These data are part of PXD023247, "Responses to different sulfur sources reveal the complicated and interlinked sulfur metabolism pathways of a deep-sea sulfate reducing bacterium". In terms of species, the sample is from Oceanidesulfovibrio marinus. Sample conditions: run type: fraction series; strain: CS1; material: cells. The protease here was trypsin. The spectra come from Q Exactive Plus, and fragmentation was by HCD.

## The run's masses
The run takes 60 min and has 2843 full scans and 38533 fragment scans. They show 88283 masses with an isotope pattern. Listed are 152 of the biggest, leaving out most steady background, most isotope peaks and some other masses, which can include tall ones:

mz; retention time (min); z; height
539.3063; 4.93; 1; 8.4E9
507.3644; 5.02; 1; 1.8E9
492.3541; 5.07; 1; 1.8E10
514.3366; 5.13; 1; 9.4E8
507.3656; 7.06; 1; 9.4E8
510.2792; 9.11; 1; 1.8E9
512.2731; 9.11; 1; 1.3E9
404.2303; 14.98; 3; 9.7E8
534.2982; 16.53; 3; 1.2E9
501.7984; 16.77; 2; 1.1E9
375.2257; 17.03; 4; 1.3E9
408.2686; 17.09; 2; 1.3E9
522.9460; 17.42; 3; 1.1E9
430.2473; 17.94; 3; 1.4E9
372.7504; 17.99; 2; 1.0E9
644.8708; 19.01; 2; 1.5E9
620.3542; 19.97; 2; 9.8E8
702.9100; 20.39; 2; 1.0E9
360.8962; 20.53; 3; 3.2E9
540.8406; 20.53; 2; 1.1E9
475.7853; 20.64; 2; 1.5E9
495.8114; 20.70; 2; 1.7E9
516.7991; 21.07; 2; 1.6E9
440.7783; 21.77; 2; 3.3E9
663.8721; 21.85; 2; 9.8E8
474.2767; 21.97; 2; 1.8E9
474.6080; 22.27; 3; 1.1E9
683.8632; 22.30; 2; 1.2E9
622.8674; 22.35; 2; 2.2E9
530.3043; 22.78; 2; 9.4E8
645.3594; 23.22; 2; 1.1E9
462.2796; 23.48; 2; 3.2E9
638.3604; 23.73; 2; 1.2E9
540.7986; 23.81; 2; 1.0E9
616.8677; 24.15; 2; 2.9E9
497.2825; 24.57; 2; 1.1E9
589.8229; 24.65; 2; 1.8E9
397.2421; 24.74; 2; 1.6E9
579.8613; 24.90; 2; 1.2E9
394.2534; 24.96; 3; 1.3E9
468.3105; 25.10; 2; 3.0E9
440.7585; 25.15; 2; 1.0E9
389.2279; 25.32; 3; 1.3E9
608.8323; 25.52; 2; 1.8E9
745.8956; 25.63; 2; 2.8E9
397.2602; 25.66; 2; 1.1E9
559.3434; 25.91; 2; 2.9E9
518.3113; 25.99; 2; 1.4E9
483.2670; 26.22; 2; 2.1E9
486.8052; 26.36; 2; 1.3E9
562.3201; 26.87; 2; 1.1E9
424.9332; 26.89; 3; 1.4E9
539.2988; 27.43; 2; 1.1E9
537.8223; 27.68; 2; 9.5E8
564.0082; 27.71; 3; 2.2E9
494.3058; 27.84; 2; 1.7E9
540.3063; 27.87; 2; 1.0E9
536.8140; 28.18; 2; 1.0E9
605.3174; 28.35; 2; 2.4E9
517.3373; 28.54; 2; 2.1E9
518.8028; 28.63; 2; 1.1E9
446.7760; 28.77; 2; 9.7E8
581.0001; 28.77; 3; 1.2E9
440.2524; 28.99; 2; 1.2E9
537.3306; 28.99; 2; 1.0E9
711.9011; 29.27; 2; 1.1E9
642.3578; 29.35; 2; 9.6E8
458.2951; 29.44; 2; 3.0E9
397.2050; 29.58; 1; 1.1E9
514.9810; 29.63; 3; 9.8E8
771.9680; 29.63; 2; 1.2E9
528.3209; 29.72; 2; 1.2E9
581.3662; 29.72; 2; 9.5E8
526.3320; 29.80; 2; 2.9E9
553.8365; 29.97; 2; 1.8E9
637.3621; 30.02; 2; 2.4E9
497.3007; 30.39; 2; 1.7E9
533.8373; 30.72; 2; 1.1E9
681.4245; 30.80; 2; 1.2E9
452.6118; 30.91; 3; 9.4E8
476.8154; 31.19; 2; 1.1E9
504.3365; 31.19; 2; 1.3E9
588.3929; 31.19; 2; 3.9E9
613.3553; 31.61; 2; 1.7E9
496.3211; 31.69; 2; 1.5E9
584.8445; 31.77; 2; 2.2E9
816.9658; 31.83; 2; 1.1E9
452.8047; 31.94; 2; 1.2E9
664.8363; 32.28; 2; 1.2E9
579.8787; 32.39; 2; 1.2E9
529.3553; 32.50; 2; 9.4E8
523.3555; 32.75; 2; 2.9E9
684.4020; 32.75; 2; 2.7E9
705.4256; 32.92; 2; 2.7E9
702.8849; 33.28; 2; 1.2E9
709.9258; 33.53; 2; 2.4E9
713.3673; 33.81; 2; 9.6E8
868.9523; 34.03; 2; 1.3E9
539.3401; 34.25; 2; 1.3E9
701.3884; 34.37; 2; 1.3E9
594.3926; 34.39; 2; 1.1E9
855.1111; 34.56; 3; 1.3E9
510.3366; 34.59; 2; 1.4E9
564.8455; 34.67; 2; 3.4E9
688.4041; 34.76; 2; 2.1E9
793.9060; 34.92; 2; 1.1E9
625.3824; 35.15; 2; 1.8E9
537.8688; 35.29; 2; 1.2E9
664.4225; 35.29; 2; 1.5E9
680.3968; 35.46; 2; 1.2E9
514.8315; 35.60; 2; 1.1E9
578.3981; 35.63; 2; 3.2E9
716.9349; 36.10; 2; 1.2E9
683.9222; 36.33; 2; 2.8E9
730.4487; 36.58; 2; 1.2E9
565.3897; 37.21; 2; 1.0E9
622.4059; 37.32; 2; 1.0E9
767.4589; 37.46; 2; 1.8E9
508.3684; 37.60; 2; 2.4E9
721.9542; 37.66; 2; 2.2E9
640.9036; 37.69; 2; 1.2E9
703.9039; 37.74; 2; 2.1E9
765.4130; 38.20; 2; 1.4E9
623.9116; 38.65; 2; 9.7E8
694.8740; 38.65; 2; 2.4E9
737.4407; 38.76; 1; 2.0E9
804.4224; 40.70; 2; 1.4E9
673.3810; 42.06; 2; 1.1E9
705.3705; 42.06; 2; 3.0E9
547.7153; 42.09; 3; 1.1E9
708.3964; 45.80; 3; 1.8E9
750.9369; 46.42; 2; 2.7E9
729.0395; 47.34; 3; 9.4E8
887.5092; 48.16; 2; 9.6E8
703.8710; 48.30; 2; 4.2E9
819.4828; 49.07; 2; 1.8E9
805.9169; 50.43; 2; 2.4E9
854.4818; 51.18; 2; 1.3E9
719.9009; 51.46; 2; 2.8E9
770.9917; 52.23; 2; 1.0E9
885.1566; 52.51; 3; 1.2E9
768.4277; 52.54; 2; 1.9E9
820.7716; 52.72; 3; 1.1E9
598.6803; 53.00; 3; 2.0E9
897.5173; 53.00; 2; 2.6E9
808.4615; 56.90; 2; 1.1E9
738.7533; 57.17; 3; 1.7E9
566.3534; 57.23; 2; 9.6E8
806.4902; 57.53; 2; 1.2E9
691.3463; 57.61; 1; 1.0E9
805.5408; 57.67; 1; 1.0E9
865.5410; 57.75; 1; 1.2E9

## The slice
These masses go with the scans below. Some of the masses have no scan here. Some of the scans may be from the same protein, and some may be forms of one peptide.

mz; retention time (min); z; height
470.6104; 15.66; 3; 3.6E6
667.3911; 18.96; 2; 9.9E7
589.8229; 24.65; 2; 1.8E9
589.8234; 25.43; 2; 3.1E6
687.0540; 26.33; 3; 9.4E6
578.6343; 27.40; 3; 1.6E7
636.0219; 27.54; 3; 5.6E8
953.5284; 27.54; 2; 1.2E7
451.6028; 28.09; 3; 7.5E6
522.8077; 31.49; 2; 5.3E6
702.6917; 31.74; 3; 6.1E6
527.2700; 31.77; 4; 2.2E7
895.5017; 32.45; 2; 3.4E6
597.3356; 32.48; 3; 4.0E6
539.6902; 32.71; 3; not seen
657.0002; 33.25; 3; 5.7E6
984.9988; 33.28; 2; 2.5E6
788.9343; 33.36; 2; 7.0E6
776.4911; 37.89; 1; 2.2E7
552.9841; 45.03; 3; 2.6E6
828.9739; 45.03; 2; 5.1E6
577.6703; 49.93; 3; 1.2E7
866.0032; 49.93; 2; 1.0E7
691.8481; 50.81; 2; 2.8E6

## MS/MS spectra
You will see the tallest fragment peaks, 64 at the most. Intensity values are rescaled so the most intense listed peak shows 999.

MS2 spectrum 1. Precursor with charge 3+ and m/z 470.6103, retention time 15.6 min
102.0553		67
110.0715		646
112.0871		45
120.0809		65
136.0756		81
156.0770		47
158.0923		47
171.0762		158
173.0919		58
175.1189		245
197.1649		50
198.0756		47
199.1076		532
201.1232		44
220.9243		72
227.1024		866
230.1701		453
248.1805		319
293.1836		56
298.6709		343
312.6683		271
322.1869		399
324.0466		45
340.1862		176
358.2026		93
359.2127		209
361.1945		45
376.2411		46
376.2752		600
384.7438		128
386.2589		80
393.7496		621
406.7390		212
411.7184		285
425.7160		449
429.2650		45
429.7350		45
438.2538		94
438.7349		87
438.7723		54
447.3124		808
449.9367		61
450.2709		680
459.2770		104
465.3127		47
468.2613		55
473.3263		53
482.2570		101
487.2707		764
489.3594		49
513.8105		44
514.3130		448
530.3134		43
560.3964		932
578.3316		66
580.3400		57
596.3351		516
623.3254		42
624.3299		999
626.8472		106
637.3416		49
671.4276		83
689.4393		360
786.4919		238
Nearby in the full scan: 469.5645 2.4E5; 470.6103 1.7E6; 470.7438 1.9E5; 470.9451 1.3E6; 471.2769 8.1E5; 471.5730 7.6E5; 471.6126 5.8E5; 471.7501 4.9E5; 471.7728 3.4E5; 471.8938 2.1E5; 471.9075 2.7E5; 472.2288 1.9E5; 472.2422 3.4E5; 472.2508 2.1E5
Marked peaks: y1+ +K[+229.1629] = 376.2752, y2+ +A = 447.3124, y3+ +L = 560.3964, y4+ +E = 689.4393, y5+ +P = 786.4919, y5++ = 393.7496, b1+ +[+229.1629]-E = 359.2127, b2+ +Q = 487.2707, b3+ +H = 624.3299, b3++ = 312.6683, b4++ +P = 361.1945, b5++ +E = 425.7160, b6++ +L = 482.2570, y4-H2O+ = 671.4276, y5-H2O++ = 384.7438, a2+ = 459.2770, a3+ = 596.3351, int(PE-CO) = 199.1076, int(PE) = 227.1024, int(PEL) = 340.1862, imm(E) = 102.0553, imm(H) = 110.0715, cleaved tag = 230.1701
Sequence: [+229.1629]-EQHPELAK[+229.1629] (99%)
Protein: Uncharacterized protein (DQK91_02315, A0A6P1ZLU3)

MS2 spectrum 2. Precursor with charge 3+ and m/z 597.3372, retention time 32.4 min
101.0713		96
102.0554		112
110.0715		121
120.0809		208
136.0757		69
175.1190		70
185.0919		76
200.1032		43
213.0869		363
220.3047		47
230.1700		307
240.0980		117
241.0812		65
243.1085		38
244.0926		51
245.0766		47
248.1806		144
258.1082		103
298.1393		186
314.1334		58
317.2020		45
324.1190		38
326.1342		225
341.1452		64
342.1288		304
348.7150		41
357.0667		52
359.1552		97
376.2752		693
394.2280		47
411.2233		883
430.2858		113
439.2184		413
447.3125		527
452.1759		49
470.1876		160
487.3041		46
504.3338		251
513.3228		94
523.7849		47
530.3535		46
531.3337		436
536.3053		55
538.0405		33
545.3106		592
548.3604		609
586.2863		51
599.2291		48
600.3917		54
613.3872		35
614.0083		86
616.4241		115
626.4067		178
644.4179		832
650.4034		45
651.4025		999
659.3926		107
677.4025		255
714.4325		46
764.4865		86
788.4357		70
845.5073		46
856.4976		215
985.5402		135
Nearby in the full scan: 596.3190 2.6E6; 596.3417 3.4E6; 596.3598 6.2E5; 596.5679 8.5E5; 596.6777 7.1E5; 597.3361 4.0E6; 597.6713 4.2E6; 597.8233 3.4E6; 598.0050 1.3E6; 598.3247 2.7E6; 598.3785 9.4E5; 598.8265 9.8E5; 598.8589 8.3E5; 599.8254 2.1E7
Marked peaks: y1+ +K[+229.1629] = 376.2752, y2+ +A = 447.3125, y3+ +T = 548.3604, y4+ +E = 677.4025, b1+ +[+229.1629]-S = 317.2020, b2+ +I = 430.2858, b3+ +T = 531.3337, b4+ +L = 644.4179, b6+ +PD = 856.4976, b7+ +E = 985.5402, y3-H2O+ = 530.3535, y4-H2O+ = 659.3926, y5-NH3+ = 788.4357, y5-H2O++ = 394.2280, b3-H2O+ = 513.3228, b4-H2O+ = 626.4067, a4+ = 616.4241, int(PDE-H2O) = 324.1190, int(QET-H2O) = 341.1452, int(PDE) = 342.1288, int(QET) = 359.1552, int(PDEQ) = 470.1876, int(PDEQE) = 599.2291, imm(Q) = 101.0713, imm(E) = 102.0554, cleaved tag = 230.1700
Sequence: [+229.1629]-SITLPDEQETAK[+229.1629] (99%)
Protein: Heme chaperone HemW (DQK91_10135, A0A6P1ZJX0)

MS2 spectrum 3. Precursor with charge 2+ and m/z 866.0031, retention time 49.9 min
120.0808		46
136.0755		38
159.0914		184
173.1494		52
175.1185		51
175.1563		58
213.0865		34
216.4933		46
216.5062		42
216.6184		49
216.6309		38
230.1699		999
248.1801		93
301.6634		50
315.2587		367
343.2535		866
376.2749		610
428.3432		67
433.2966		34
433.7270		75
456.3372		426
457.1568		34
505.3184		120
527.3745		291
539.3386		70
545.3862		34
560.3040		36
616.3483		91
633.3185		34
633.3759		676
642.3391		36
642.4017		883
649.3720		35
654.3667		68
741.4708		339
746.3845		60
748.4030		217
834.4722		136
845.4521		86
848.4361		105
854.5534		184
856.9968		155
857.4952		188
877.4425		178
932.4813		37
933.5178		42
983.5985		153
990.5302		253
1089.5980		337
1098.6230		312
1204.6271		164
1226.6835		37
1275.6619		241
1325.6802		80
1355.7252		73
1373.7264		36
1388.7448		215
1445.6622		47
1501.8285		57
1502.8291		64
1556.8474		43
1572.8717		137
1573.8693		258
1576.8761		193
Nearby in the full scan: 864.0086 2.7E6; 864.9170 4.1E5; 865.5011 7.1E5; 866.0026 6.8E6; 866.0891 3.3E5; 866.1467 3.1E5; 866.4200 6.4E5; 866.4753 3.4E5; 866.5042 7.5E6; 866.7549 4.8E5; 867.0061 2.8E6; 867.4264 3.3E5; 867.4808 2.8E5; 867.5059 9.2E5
Marked peaks: y1+ +K[+229.1629] = 376.2749, y2+ +E = 505.3184, y3+ +Q = 633.3759, y4+ +D = 748.4030, y5+ +E = 877.4425, y6+ +L = 990.5302, y7+ +V = 1089.5980, y8+ +D = 1204.6271, y9+ +A = 1275.6619, y10+ +L = 1388.7448, b1+ +[+229.1629]-L = 343.2535, b2+ +L = 456.3372, b3+ +A = 527.3745, b4+ +D = 642.4017, b5+ +V = 741.4708, b6+ +L = 854.5534, b7+ +E = 983.5985, b8+ +D = 1098.6230, b9+ +Q = 1226.6835, b10+ +E = 1355.7252, y3-NH3+ = 616.3483, a1+ = 315.2587, a2+ = 428.3432, parent-H2O++ = 856.9968, cleaved tag = 230.1699, parent-H2O++ 13C = 857.4952
Sequence: [+229.1629]-LLADVLEDQEK[+229.1629] (99%)
Protein: Tetratricopeptide repeat protein (DQK91_03965, A0A6P1ZN43)

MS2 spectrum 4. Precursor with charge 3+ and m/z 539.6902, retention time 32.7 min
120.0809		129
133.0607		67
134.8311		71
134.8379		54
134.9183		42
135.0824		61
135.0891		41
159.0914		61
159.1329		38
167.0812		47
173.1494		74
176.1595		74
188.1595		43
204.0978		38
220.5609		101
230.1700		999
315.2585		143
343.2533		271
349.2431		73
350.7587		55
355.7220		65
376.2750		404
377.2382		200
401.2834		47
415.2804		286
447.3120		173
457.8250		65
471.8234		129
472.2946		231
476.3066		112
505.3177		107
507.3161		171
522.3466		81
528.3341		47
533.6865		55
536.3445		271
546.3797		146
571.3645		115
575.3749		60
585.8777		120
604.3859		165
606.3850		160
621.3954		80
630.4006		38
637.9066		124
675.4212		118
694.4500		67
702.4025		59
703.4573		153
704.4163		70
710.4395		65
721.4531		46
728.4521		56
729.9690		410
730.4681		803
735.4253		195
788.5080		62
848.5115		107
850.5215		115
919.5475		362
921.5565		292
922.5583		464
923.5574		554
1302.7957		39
Marked peaks: y1+ +K[+229.1629] = 376.2750, y2+ +A = 447.3120, y3+ +V = 546.3797, y4+ +E = 675.4212, y5+ +L = 788.5080, y7++ +K[+229.1629]E = 637.9066, b1+ +[+229.1629]-I = 343.2533, b2++ +K[+229.1629] = 350.7587, b3++ +E = 415.2804, b4++ +L = 471.8234, b5++ +E = 536.3445, b6++ +V = 585.8777, b7++ +A = 621.3954, a1+ = 315.2585, parent-H2O+++ = 533.6865, cleaved tag = 230.1700
Sequence: [+229.1629]-IK[+229.1629]ELEVAK[+229.1629] (99%)
Protein: Uncharacterized protein (DQK91_02315, A0A6P1ZLU3)

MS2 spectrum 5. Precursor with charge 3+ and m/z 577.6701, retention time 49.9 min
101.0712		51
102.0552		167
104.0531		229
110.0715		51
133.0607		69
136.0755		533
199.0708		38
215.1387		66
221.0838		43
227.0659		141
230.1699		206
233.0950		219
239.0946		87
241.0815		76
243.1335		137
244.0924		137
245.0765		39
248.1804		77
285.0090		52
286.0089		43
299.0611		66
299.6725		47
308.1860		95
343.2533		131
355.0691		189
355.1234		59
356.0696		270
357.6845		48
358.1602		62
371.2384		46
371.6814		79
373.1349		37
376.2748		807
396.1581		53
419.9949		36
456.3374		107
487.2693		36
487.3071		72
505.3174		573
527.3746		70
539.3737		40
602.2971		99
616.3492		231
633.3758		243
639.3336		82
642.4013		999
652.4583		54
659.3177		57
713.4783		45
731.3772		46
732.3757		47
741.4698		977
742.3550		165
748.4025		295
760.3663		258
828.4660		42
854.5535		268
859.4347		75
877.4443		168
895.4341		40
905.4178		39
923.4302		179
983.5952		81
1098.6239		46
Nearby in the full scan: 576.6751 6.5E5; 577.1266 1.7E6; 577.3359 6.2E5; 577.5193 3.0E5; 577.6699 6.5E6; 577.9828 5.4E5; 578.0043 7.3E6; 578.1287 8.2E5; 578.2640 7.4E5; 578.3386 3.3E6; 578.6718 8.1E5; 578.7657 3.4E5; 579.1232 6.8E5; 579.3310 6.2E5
The same neutral mass as scan 3, at another charge and at about the same time. The peaks in common include scan 3's b6+, b7+, b8+, y1+, y2+, y3+, y4+ and y5+.
Marked peaks: y1+ +K[+229.1629] = 376.2748, y2+ +E = 505.3174, y3+ +Q = 633.3758, y4+ +D = 748.4025, y5+ +E = 877.4443, b1+ +[+229.1629]-L = 343.2533, b2+ +L = 456.3374, b3+ +A = 527.3746, b4+ +D = 642.4013, b5+ +V = 741.4698, b6+ +L = 854.5535, b7+ +E = 983.5952, b8+ +D = 1098.6239, y2-H2O+ = 487.3071, y3-NH3+ = 616.3492, y3-H2O++ = 308.1860, y4-NH3+ = 731.3772, y5-H2O+ = 859.4347, a5+ = 713.4783, int(LE-CO) = 215.1387, int(ED-H2O) = 227.0659, int(LE) = 243.1335, int(DQ) = 244.0924, int(ED) = 245.0765, int(EDQ-H2O) = 355.1234, int(LED) = 358.1602, int(EDQ) = 373.1349, imm(Q) = 101.0712, imm(E) = 102.0552, cleaved tag = 230.1699
Sequence: [+229.1629]-LLADVLEDQEK[+229.1629] (99%)
Protein: Tetratricopeptide repeat protein (DQK91_03965, A0A6P1ZN43)

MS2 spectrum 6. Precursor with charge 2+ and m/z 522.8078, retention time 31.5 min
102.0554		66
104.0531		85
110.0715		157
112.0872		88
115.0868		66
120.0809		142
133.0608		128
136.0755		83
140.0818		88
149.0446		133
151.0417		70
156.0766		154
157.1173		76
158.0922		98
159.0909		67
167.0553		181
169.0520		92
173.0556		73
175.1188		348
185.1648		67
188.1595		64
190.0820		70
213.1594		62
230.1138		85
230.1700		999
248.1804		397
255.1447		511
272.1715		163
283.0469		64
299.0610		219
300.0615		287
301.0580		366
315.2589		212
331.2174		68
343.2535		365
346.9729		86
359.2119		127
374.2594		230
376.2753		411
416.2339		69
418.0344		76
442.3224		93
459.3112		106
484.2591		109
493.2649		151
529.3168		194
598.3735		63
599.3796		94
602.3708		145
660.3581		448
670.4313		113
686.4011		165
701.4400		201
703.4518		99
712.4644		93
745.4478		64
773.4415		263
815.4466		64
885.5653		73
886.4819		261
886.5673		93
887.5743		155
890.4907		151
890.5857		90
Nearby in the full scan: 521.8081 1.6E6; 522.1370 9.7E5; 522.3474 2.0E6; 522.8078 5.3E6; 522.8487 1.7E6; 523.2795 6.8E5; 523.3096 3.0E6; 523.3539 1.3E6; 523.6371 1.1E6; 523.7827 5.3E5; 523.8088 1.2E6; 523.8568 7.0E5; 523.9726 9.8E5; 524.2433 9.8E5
Marked peaks: y1+ +R = 175.1188, y2+ +P = 272.1715, y6+ = 686.4011, b1+ +[+229.1629]-E = 359.2119, b2+ +G = 416.2339, b3+ +L = 529.3168, b4+ +M = 660.3581, b5+ +L = 773.4415, y1-NH3+ = 158.0922, y2-NH3+ = 255.1447, a1+ = 331.2174, a5+ = 745.4478, imm(E) = 102.0554, imm(M) = 104.0531, imm(R-NH3) = 112.0872, cleaved tag = 230.1700
Sequence: [+229.1629]-EGLMLPR (99%)
Protein: N-acetyltransferase (DQK91_07260, A0A6P1ZIR3)

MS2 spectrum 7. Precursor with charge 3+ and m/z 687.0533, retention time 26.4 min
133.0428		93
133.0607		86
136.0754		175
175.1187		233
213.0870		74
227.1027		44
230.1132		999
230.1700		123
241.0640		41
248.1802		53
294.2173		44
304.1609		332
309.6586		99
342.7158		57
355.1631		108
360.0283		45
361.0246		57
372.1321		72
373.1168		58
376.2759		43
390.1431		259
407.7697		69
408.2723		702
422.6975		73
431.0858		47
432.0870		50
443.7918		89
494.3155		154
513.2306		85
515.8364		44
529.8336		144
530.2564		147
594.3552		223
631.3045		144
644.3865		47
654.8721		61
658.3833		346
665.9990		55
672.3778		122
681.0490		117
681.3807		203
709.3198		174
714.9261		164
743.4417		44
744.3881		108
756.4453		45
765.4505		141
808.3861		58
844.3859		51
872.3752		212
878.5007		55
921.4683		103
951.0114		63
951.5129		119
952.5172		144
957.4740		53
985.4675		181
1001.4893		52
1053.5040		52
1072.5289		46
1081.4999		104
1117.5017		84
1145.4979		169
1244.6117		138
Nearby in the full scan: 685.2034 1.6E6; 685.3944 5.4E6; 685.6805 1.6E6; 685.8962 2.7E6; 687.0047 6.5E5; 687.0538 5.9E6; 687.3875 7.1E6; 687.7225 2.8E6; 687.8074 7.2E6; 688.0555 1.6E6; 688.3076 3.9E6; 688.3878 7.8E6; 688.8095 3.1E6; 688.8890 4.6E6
Marked peaks: y1+ +R = 175.1187, y2+ +E = 304.1609, y4+ +PE = 530.2564, y5+ +T = 631.3045, y6+ +L = 744.3881, y8+ +EQ = 1001.4893, y9+ +A = 1072.5289, y11+ +AT = 1244.6117, b1++ +[+229.1629]-K[+229.1629] = 294.2173, b3++ +LD = 408.2723, b4++ +A = 443.7918, b5++ +T = 494.3155, b6++ +A = 529.8336, b7++ +E = 594.3552, b8++ +Q = 658.3833, b9++ +L = 714.9261, b10++ +T = 765.4505, b12++ +PE = 878.5007, y4-NH3+ = 513.2306, b10-H2O++ = 756.4453, parent-H2O+++ = 681.0490, parent-NH3+++ = 681.3807, int(PE) = 227.1027, cleaved tag = 230.1700
Sequence: [+229.1629]-K[+229.1629]LDATAEQLTPEER (99%)
Protein: Heme chaperone HemW (DQK91_10135, A0A6P1ZJX0)

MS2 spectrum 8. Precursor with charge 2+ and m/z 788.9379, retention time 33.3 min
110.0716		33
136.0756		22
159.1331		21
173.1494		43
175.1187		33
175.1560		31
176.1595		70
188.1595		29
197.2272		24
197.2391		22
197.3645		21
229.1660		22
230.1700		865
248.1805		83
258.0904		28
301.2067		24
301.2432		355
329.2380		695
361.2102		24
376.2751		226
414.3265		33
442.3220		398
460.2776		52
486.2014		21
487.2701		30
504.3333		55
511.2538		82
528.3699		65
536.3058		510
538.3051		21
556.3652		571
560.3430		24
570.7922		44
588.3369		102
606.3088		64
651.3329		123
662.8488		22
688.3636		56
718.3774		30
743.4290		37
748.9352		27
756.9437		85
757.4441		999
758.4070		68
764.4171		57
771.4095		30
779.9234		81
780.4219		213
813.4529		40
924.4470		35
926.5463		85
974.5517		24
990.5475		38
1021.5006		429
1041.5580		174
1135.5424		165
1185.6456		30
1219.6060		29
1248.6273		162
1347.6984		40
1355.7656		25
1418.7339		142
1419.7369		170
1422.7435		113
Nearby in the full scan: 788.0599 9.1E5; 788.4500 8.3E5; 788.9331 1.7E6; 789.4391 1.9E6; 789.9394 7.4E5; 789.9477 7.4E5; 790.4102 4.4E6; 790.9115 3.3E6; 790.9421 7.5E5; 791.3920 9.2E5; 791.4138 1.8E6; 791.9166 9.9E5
Marked peaks: y1+ +K[+229.1629] = 376.2751, y2+ +C[+57.0215] = 536.3058, y3+ +D = 651.3329, y4+ +I = 764.4171, y5+ +C[+57.0215] = 924.4470, y6+ +P = 1021.5006, y6++ = 511.2538, y7+ +N = 1135.5424, y8+ +L = 1248.6273, b1+ +[+229.1629]-V = 329.2380, b2+ +L = 442.3220, b3+ +N = 556.3652, b5+ +PC[+57.0215] = 813.4529, b7+ +ID = 1041.5580, a1+ = 301.2432, a2+ = 414.3265, a3+ = 528.3699, parent-H2O++ = 779.9234, parent-NH3++ = 780.4219, int(PC[+57.0215]) = 258.0904, int(PC[+57.0215]ID) = 486.2014, cleaved tag = 230.1700
Sequence: [+229.1629]-VLNPC[+57.0215]IDC[+57.0215]K[+229.1629] (99%)
Protein: DUF814 domain-containing protein (DQK91_19960, A0A6P1ZAX1)

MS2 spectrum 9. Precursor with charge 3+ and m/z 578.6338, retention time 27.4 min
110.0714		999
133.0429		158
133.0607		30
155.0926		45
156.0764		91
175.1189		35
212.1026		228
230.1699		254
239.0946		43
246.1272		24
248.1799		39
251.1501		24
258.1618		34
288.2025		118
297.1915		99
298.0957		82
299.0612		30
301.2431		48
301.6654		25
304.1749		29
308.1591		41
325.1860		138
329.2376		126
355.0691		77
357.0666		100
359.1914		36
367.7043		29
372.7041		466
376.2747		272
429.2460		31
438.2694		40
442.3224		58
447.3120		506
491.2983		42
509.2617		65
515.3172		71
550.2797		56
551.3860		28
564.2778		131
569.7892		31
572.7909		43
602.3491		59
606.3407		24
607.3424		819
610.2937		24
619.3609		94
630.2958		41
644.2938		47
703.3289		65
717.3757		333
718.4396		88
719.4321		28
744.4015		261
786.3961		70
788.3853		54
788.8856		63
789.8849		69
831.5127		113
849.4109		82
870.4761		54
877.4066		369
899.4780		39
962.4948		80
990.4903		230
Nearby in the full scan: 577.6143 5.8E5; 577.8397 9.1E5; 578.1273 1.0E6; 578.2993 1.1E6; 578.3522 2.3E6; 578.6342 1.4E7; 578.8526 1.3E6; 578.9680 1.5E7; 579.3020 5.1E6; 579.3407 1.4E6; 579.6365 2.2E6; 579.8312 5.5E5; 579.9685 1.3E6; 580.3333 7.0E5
Marked peaks: y1+ +K[+229.1629] = 376.2747, y2+ +A = 447.3120, y3+ +C[+57.0215] = 607.3424, y3++ = 304.1749, y4+ +H = 744.4015, y4++ = 372.7041, y5++ +I = 429.2460, y6++ +C[+57.0215] = 509.2617, y8++ +SD = 610.2937, y9++ +W = 703.3289, b1+ +[+229.1629]-V = 329.2376, b2+ +W = 515.3172, b3+ +S = 602.3491, b4+ +D = 717.3757, b5+ +C[+57.0215] = 877.4066, b6+ +I = 990.4903, b7++ +H = 564.2778, b8++ +C[+57.0215] = 644.2938, a1+ = 301.2431, a5+ = 849.4109, a6+ = 962.4948, int(IH) = 251.1501, int(HC[+57.0215]) = 298.0957, imm(H) = 110.0714, imm(C(cam)) = 133.0429, cleaved tag = 230.1699
Sequence: [+229.1629]-VWSDC[+57.0215]IHC[+57.0215]AK[+229.1629] (99%)
Protein: N-acetyltransferase (DQK91_07260, A0A6P1ZIR3)

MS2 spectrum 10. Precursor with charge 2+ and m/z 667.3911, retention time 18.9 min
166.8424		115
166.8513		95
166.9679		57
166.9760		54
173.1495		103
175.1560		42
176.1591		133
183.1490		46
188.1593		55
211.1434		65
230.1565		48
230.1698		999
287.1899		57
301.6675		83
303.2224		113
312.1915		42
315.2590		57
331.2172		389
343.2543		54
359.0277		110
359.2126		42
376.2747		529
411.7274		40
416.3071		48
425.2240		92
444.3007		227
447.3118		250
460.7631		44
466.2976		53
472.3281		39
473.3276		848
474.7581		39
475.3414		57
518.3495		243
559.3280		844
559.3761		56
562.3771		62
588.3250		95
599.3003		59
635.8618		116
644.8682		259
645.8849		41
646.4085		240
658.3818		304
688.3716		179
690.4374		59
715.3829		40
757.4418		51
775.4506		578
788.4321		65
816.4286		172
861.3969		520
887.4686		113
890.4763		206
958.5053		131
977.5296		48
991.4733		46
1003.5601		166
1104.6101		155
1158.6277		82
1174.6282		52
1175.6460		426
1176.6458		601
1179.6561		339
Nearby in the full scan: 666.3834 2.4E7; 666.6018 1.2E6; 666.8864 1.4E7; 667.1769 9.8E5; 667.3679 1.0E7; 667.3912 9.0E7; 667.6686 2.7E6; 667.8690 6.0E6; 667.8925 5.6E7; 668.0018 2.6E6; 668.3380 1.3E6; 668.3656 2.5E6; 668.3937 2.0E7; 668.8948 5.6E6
Marked peaks: y1+ +K[+229.1629] = 376.2747, y2+ +A = 447.3118, y3+ +A = 518.3495, y4+ +Q = 646.4085, y5+ +E = 775.4506, y6+ +D = 890.4763, y7+ +L = 1003.5601, b1+ +[+229.1629]-T = 331.2172, b2+ +L = 444.3007, b3+ +D = 559.3280, b4+ +E = 688.3716, b5+ +Q = 816.4286, b6+ +A = 887.4686, b7+ +A = 958.5053, y5-H2O+ = 757.4418, a1+ = 303.2224, a2+ = 416.3071, a5+ = 788.4321, parent-H2O++ = 658.3818, cleaved tag = 230.1698
Sequence: [+229.1629]-TLDEQAAK[+229.1629] (99%)
Protein: Uncharacterized protein (DQK91_02315, A0A6P1ZLU3)

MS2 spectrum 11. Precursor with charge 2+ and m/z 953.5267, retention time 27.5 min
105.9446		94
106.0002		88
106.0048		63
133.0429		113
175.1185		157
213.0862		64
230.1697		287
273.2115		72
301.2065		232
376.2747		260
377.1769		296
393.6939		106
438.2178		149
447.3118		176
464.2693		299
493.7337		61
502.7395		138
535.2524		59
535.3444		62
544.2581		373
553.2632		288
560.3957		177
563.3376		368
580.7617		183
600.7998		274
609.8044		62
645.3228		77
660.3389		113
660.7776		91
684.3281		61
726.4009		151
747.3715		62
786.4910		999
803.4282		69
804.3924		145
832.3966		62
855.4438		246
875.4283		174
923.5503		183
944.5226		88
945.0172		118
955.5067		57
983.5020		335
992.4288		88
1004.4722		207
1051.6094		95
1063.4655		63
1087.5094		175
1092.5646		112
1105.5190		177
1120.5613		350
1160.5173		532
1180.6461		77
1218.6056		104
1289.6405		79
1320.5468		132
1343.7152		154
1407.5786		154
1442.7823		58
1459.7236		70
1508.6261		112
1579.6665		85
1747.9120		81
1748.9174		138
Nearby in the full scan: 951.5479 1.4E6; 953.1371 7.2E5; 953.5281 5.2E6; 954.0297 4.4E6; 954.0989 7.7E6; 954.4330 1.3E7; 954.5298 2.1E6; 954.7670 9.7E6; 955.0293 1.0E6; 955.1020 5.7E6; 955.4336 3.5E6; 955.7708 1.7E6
Compared with scan 1, this peptide measures about 496.23 Da heavier. Shared peaks include scan 1's y1+, y2+, y3+ and y5+. Moved by the same mass: scan 1's b1+ to 855.4438 (b5+ here), b2+ to 983.5020 (b6+ here), b3+ to 1120.5613 (b7+ here).
Marked peaks: y1+ +K[+229.1629] = 376.2747, y2+ +A = 447.3118, y3+ +L = 560.3957, y5+ +PE = 786.4910, y6+ +H = 923.5503, y7+ +Q = 1051.6094, y8+ +E = 1180.6461, y9+ +Y = 1343.7152, y10+ +V = 1442.7823, y11++ +Y = 803.4282, b1+ +[+229.1629]-A = 301.2065, b2+ +Y = 464.2693, b3+ +V = 563.3376, b4+ +Y = 726.4009, b5+ +E = 855.4438, b6+ +Q = 983.5020, b7+ +H = 1120.5613, b8-NH3++ = 600.7998, a1+ = 273.2115, a3+ = 535.3444, a6+ = 955.5067, a7+ = 1092.5646, parent-H2O++ = 944.5226, parent-NH3++ = 945.0172, cleaved tag = 230.1697
Sequence: [+229.1629]-AYVYEQHPELAK[+229.1629] (99%)
Protein: Uncharacterized protein (DQK91_02315, A0A6P1ZLU3)

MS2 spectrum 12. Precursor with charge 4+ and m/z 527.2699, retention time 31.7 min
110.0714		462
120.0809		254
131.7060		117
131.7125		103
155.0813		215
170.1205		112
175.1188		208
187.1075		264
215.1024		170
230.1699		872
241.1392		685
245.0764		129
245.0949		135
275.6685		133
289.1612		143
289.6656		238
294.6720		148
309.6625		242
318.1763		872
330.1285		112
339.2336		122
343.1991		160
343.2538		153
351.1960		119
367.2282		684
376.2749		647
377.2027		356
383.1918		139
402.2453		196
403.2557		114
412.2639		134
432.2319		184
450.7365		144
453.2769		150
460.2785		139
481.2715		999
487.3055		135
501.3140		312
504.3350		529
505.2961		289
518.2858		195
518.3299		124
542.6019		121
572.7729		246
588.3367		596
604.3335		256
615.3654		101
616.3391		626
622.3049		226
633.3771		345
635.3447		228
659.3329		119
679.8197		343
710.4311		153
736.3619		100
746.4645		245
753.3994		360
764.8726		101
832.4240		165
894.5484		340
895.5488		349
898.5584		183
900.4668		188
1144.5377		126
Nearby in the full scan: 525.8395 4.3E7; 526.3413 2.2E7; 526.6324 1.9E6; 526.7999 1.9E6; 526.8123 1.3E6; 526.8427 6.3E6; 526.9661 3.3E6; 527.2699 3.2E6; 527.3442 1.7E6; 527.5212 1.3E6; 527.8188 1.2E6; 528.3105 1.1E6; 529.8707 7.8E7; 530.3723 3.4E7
Marked peaks: y1+ +R = 175.1188, y2+ +N = 289.1612, y3+ +I = 402.2453, y4+ +V = 501.3140, y5+ +D = 616.3391, y6+ +H = 753.3994, y6++ = 377.2027, y7+ +F = 900.4668, y7++ = 450.7365, y9+ +DE = 1144.5377, y9++ = 572.7729, y10++ +V = 622.3049, y11++ +D = 679.8197, y12++ +I = 736.3619, y13++ +G = 764.8726, y14+++ +P = 542.6019, b1+ +[+229.1629]-H = 367.2282, b2+ +N = 481.2715, b2++ = 241.1392, b3++ +P = 289.6656, b4+ +G = 635.3447, b4++ = 318.1763, b6++ +ID = 432.2319, b4-NH3++ = 309.6625, a1+ = 339.2336, a2+ = 453.2769, int(PG) = 155.0813, int(DV-CO) = 187.1075, int(DV) = 215.1024, int(DE) = 245.0764, int(DVD) = 330.1285, int(PGID) = 383.1918, imm(H) = 110.0714, imm(F) = 120.0809, cleaved tag = 230.1699
Sequence: [+229.1629]-HNPGIDVDEFHDVINR (99%)
Protein: Uncharacterized protein (E8L03_19115, A0ABX6NJP5)
Likely co-fragmented peptide: [+229.1629]-VMQPM[+15.9949]LEQK[+229.1629] (3+, m/z 526.63): y1+ = 376.2749, b2+ = 460.2785, y2+ = 504.3350, b3+ = 588.3367, y3+ = 633.3771, y4+ = 746.4645, b5+ = 832.4240

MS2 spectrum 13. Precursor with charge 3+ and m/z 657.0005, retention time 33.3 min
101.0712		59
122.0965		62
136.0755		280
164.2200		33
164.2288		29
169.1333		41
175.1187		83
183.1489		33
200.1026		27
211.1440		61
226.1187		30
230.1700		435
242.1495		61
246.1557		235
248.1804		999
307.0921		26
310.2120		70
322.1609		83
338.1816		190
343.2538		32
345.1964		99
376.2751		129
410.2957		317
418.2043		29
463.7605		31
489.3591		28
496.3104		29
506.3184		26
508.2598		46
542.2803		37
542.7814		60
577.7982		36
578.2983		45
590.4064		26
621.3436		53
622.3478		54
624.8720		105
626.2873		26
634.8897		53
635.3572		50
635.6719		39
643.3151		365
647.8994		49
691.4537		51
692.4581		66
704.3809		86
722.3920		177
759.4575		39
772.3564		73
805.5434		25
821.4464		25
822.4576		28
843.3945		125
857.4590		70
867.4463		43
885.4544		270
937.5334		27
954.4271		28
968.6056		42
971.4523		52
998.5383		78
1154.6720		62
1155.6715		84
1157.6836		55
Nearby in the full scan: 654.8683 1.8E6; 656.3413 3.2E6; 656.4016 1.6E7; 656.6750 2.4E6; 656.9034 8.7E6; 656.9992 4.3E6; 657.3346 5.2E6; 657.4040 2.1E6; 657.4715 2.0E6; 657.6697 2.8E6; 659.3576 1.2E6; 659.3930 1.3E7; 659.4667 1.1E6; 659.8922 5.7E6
Marked peaks: y1+ +R = 175.1187, y2+ +A = 246.1557, y4+ +GD = 418.2043, y6+ +PQ = 643.3151, y6++ = 322.1609, y7+ +E = 772.3564, y8+ +A = 843.3945, y9+ +Q = 971.4523, b1+ +[+229.1629]-L = 343.2538, b2+ +Y = 506.3184, b3+ +E = 635.3572, b4+ +S = 722.3920, b5+ +Y = 885.4544, b6+ +I = 998.5383, y6-NH3+ = 626.2873, y9-NH3+ = 954.4271, b4-H2O+ = 704.3809, b5-H2O+ = 867.4463, a5+ = 857.4590, imm(Q) = 101.0712, imm(Y) = 136.0755, cleaved tag = 230.1700
Sequence: [+229.1629]-LYESYIQAEPQGDAR (99%)
Protein: Tetratricopeptide repeat protein (DQK91_03965, A0A6P1ZN43)

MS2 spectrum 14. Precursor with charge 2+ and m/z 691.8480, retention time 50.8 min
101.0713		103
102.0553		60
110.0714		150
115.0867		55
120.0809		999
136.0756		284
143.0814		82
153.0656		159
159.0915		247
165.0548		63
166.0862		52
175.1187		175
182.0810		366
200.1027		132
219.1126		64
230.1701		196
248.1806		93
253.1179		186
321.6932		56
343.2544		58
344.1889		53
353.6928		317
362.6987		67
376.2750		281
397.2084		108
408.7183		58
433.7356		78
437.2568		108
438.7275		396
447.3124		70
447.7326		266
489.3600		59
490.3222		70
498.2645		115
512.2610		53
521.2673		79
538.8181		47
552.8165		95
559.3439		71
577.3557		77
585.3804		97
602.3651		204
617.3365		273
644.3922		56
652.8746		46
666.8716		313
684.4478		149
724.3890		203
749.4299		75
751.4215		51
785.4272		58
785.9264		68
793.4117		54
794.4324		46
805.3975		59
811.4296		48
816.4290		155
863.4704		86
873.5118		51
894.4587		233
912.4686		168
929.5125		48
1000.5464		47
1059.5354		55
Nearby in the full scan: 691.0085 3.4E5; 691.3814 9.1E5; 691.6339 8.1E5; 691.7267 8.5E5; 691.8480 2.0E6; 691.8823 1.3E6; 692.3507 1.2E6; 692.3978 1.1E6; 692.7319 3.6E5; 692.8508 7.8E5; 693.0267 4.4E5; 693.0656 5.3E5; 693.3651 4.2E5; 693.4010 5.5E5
Marked peaks: y1+ +Y = 182.0810, y2+ +A = 253.1179, b1+ +[+229.1629]-I = 343.2544, b2+ +F = 490.3222, b3+ +S = 577.3557, b4+ +M[+15.9949] = 724.3890, b6+ +ST = 912.4686, b7+ +F = 1059.5354, b3-H2O+ = 559.3439, b5-H2O+ = 793.4117, b6-H2O+ = 894.4587, imm(F) = 120.0809, imm(Y) = 136.0756, cleaved tag = 230.1701
Sequence: [+229.1629]-IFSM[+15.9949]STFAAY (99%)
Protein: Uncharacterized protein (DQK91_02315, A0A6P1ZLU3)

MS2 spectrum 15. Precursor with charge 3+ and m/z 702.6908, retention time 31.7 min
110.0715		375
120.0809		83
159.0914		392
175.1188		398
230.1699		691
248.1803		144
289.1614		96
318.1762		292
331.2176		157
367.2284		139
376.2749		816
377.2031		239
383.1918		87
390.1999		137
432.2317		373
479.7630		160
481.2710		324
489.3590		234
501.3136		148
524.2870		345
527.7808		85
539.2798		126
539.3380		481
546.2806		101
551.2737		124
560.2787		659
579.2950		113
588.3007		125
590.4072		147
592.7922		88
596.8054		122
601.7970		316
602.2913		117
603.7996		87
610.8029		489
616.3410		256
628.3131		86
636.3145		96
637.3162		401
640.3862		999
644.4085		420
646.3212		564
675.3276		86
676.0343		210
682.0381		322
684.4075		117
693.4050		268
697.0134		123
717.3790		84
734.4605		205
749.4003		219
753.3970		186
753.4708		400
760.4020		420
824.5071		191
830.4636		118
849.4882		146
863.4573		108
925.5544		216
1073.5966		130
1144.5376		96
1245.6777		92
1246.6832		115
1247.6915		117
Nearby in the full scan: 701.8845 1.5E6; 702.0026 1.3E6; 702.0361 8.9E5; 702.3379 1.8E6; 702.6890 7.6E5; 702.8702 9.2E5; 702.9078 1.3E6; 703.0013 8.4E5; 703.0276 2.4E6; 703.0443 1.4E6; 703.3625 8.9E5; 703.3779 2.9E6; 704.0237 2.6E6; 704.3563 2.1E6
The same neutral mass as scan 12, in a different charge state and at about the same time. Shared peaks include scan 12's b6++, y1+, y2+, y4+, y5+, y6+, y6++ and y9+.
Marked peaks: y1+ +R = 175.1188, y2+ +N = 289.1614, y4+ +VI = 501.3136, y5+ +D = 616.3410, y6+ +H = 753.3970, y6++ = 377.2031, y9+ +DEF = 1144.5376, b1+ +[+229.1629]-H = 367.2284, b2+ +N = 481.2710, b4++ +PG = 318.1762, b6+ +ID = 863.4573, b6++ = 432.2317, b8++ +VD = 539.2798, b9++ +E = 603.7996, parent-NH3+++ = 697.0134, int(PGID) = 383.1918, imm(H) = 110.0715, imm(F) = 120.0809, cleaved tag = 230.1699
Sequence: [+229.1629]-HNPGIDVDEFHDVINR (99%)
Protein: Uncharacterized protein (E8L03_19115, A0ABX6NJP5)
Likely co-fragmented peptide: [+229.1629]-C[+57.0215]PTSC[+57.0215]M[+15.9949]SWDGSTLK[+229.1629] (3+, m/z 702.00): y1+ = 376.2749, y2+ = 489.3590, b3+ = 588.3007, y3+ = 590.4072, b4+ = 675.3276, y5+ = 734.4605, y6+ = 849.4882

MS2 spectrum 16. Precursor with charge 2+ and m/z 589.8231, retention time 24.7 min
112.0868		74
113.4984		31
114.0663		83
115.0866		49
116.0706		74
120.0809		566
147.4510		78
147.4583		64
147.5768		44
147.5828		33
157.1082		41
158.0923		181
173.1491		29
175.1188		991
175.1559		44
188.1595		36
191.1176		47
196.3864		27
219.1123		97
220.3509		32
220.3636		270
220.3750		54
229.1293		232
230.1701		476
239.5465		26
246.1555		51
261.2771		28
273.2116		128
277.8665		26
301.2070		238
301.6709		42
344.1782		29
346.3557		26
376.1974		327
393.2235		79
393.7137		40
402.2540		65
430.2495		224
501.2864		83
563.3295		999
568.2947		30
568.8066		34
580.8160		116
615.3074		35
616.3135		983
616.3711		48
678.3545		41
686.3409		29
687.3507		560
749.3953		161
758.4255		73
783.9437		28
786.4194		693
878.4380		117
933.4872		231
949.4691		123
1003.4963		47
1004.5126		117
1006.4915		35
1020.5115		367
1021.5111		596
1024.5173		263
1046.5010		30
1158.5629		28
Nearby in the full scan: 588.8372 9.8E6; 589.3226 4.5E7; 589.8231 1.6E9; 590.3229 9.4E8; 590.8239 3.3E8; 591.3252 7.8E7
Marked peaks: y1+ +R = 175.1188, y2+ +A = 246.1555, y3+ +F = 393.2235, y5+ +AV = 563.3295, y6+ +D = 678.3545, y7+ +A = 749.3953, y8+ +E = 878.4380, b1+ +[+229.1629]-A = 301.2070, b2+ +E = 430.2495, b3+ +A = 501.2864, b4+ +D = 616.3135, b5+ +A = 687.3507, b6+ +V = 786.4194, b7+ +F = 933.4872, y1-H2O+ = 157.1082, y1-NH3+ = 158.0923, y2-NH3+ = 229.1293, y3-NH3+ = 376.1974, a1+ = 273.2116, a2+ = 402.2540, a6+ = 758.4255, parent-H2O++ = 580.8160, int(FA-CO) = 191.1176, int(FA) = 219.1123, imm(R-NH3) = 112.0868, imm(F) = 120.0809, cleaved tag = 230.1701
Sequence: [+229.1629]-AEADAVFAR (99%)
Protein: Uncharacterized protein (DQK91_02315, A0A6P1ZLU3)

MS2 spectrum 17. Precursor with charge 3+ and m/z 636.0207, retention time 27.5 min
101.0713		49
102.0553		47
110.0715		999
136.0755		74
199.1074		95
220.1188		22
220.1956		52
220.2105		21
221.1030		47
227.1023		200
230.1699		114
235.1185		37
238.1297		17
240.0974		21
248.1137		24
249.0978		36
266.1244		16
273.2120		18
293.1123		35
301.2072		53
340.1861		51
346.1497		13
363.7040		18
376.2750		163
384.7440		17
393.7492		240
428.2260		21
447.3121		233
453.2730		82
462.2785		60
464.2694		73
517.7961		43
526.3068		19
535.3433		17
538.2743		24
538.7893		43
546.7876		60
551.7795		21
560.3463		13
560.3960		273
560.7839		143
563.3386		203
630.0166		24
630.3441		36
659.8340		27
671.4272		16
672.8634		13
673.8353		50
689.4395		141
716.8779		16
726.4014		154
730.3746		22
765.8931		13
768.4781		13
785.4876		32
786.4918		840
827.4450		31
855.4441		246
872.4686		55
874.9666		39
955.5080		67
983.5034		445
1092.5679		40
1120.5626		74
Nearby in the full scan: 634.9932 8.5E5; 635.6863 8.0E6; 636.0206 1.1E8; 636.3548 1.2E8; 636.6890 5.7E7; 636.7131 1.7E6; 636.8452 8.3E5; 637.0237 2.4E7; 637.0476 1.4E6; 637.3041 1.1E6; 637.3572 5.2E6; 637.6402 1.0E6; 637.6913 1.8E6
Same neutral mass as scan 11, at another charge and at about the same time. Recurring here: scan 11's b4+, b5+, b6+, b7+, y1+, y2+, y3+ and y5+.
Marked peaks: y1+ +K[+229.1629] = 376.2750, y2+ +A = 447.3121, y3+ +L = 560.3960, y4+ +E = 689.4395, y5+ +P = 786.4918, y5++ = 393.7492, y6++ +H = 462.2785, y7++ +Q = 526.3068, b1+ +[+229.1629]-A = 301.2072, b2+ +Y = 464.2694, b3+ +V = 563.3386, b4+ +Y = 726.4014, b5+ +E = 855.4441, b6+ +Q = 983.5034, b7+ +H = 1120.5626, b7++ = 560.7839, b9++ +PE = 673.8353, b10++ +L = 730.3746, b11++ +A = 765.8931, y4-H2O+ = 671.4272, y5-H2O+ = 768.4781, y5-H2O++ = 384.7440, y6-H2O++ = 453.2730, y7-NH3++ = 517.7961, b7-H2O++ = 551.7795, a1+ = 273.2120, a3+ = 535.3433, a5+ = 827.4450, a6+ = 955.5080, a7+ = 1092.5679, parent-H2O+++ = 630.0166, parent-NH3+++ = 630.3441, int(PE-CO) = 199.1074, int(PE) = 227.1023, int(HP) = 235.1185, int(QH-CO) = 238.1297, int(QH) = 266.1244, int(YE) = 293.1123, int(PEL) = 340.1861, imm(Q) = 101.0713, imm(E) = 102.0553, imm(H) = 110.0715, imm(Y) = 136.0755, cleaved tag = 230.1699
Sequence: [+229.1629]-AYVYEQHPELAK[+229.1629] (99%)
Protein: Uncharacterized protein (DQK91_02315, A0A6P1ZLU3)

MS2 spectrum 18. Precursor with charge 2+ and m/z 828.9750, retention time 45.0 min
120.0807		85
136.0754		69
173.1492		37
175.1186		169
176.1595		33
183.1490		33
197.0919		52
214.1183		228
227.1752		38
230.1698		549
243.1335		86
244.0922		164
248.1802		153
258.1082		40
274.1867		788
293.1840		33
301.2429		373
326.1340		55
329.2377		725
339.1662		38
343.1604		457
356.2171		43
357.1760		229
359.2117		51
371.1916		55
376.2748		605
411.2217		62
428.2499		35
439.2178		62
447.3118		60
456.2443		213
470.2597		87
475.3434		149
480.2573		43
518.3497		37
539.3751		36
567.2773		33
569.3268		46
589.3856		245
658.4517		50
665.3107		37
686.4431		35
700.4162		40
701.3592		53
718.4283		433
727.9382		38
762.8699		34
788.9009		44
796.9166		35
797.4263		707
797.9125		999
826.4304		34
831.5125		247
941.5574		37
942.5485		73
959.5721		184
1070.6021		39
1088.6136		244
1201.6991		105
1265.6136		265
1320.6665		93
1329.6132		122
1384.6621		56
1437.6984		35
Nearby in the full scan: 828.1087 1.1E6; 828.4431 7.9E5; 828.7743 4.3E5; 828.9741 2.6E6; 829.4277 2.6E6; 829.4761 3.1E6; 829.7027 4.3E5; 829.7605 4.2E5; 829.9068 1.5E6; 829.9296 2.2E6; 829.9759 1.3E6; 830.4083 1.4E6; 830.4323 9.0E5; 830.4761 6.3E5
Marked peaks: y1+ +K[+229.1629] = 376.2748, y2+ +V = 475.3434, y3+ +N = 589.3856, y4+ +E = 718.4283, y5+ +I = 831.5125, y6+ +Q = 959.5721, y7+ +E = 1088.6136, y8+ +L = 1201.6991, b2+ +VN = 214.1183, b3+ +E = 343.1604, b4+ +L = 456.2443, b5+ +L = 569.3268, b7+ +EQ = 826.4304, y4-H2O+ = 700.4162, y6-H2O+ = 941.5574, y6-NH3+ = 942.5485, y7-H2O+ = 1070.6021, b2-NH3+ = 197.0919, b3-NH3+ = 326.1340, b4-NH3+ = 439.2178, a4+ = 428.2499, int(NEL-H2O) = 339.1662, int(ELL) = 356.2171, int(NEL) = 357.1760, int(LEQ) = 371.1916, int(NELL) = 470.2597, cleaved tag = 230.1698
Sequence: VNELLEQIENVK[+229.1629] (99%)
Protein: Uncharacterized protein (DQK91_02315, A0A6P1ZLU3)

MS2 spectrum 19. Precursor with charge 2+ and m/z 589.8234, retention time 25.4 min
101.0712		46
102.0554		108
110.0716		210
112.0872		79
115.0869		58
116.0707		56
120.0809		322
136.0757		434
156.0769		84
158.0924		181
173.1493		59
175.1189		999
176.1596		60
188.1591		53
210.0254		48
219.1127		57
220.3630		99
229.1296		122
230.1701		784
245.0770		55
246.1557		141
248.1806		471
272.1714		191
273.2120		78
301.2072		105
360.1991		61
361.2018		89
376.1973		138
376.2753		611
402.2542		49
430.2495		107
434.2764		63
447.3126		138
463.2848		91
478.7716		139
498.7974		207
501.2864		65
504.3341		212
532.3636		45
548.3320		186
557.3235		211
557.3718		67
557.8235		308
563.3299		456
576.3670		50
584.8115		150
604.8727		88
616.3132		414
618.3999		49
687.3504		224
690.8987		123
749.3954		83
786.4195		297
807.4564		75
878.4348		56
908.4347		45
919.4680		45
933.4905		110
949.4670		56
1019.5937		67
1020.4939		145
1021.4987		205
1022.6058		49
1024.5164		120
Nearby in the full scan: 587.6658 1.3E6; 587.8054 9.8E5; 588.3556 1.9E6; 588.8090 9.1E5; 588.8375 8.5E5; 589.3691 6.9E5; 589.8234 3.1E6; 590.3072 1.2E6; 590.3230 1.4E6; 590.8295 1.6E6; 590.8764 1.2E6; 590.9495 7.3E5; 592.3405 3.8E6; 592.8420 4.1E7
The same precursor as scan 16. The peaks in common include that scan's b5+, b6+, b7+, y1+, y2+, y5+, y7+ and y8+.
Marked peaks: y1+ +R = 175.1189, y2+ +A = 246.1557, y5+ +AVF = 563.3299, y7+ +AD = 749.3954, y8+ +E = 878.4348, b1+ +[+229.1629]-A = 301.2072, b2+ +E = 430.2495, b3+ +A = 501.2864, b4+ +D = 616.3132, b5+ +A = 687.3504, b6+ +V = 786.4195, b7+ +F = 933.4905, y1-NH3+ = 158.0924, y2-NH3+ = 229.1296, y3-NH3+ = 376.1973, a1+ = 273.2120, a2+ = 402.2542, imm(E) = 102.0554, imm(R-NH3) = 112.0872, imm(F) = 120.0809, cleaved tag = 230.1701
Sequence: [+229.1629]-AEADAVFAR (99%)
Protein: Uncharacterized protein (DQK91_02315, A0A6P1ZLU3)

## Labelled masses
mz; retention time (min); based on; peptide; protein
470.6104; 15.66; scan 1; [+229.1629]-EQHPELAK[+229.1629]; Uncharacterized protein (A0A6P1ZLU3)
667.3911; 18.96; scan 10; [+229.1629]-TLDEQAAK[+229.1629]; Uncharacterized protein (A0A6P1ZLU3)
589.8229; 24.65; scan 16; [+229.1629]-AEADAVFAR; Uncharacterized protein (A0A6P1ZLU3)
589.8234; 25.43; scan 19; [+229.1629]-AEADAVFAR; Uncharacterized protein (A0A6P1ZLU3)
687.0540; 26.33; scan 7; [+229.1629]-K[+229.1629]LDATAEQLTPEER; Heme chaperone HemW (A0A6P1ZJX0)
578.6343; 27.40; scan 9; [+229.1629]-VWSDC[+57.0215]IHC[+57.0215]AK[+229.1629]; N-acetyltransferase (A0A6P1ZIR3)
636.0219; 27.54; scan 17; [+229.1629]-AYVYEQHPELAK[+229.1629]; Uncharacterized protein (A0A6P1ZLU3)
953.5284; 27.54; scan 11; [+229.1629]-AYVYEQHPELAK[+229.1629]; Uncharacterized protein (A0A6P1ZLU3)
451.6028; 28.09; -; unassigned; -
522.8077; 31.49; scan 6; [+229.1629]-EGLMLPR; N-acetyltransferase (A0A6P1ZIR3)
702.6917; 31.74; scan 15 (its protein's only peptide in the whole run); [+229.1629]-HNPGIDVDEFHDVINR; Uncharacterized protein (A0ABX6NJP5) (rests on one peptide)
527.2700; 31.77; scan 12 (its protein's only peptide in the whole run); [+229.1629]-HNPGIDVDEFHDVINR; Uncharacterized protein (A0ABX6NJP5) (rests on one peptide)
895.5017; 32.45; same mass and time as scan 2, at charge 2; [+229.1629]-SITLPDEQETAK[+229.1629]; Heme chaperone HemW (A0A6P1ZJX0)
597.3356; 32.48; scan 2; [+229.1629]-SITLPDEQETAK[+229.1629]; Heme chaperone HemW (A0A6P1ZJX0)
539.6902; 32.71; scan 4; [+229.1629]-IK[+229.1629]ELEVAK[+229.1629]; Uncharacterized protein (A0A6P1ZLU3)
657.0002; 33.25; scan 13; [+229.1629]-LYESYIQAEPQGDAR; Tetratricopeptide repeat protein (A0A6P1ZN43)
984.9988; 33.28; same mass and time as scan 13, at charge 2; [+229.1629]-LYESYIQAEPQGDAR; Tetratricopeptide repeat protein (A0A6P1ZN43)
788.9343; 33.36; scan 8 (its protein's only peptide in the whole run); [+229.1629]-VLNPC[+57.0215]IDC[+57.0215]K[+229.1629]; DUF814 domain-containing protein (A0A6P1ZAX1) (rests on one peptide)
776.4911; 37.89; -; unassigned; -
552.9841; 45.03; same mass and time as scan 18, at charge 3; VNELLEQIENVK[+229.1629]; Uncharacterized protein (A0A6P1ZLU3)
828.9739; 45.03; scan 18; VNELLEQIENVK[+229.1629]; Uncharacterized protein (A0A6P1ZLU3)
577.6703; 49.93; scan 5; [+229.1629]-LLADVLEDQEK[+229.1629]; Tetratricopeptide repeat protein (A0A6P1ZN43)
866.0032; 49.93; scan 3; [+229.1629]-LLADVLEDQEK[+229.1629]; Tetratricopeptide repeat protein (A0A6P1ZN43)
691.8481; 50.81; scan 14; [+229.1629]-IFSM[+15.9949]STFAAY; Uncharacterized protein (A0A6P1ZLU3)

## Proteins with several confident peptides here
- Scans 1, 4, 10, 11, 14, 16, 17, 18 and 19: 7 peptides of Uncharacterized protein (DQK91_02315, A0A6P1ZLU3). These scans cover residues 7-16, 55-66, 90-98, 105-120 and 170-181 of its 227 residues.
- Scans 2 and 7: 2 peptides of Heme chaperone HemW (DQK91_10135, A0A6P1ZJX0). These scans cover residues 206-217 and 291-304 of its 390 residues.
- Scans 3, 5 and 13: 2 peptides of Tetratricopeptide repeat protein (DQK91_03965, A0A6P1ZN43). These scans cover residues 65-79 and 237-247 of its 280 residues.
- Scans 6 and 9: 2 peptides of N-acetyltransferase (DQK91_07260, A0A6P1ZIR3). These scans cover residues 31-37 and 138-147 of its 160 residues.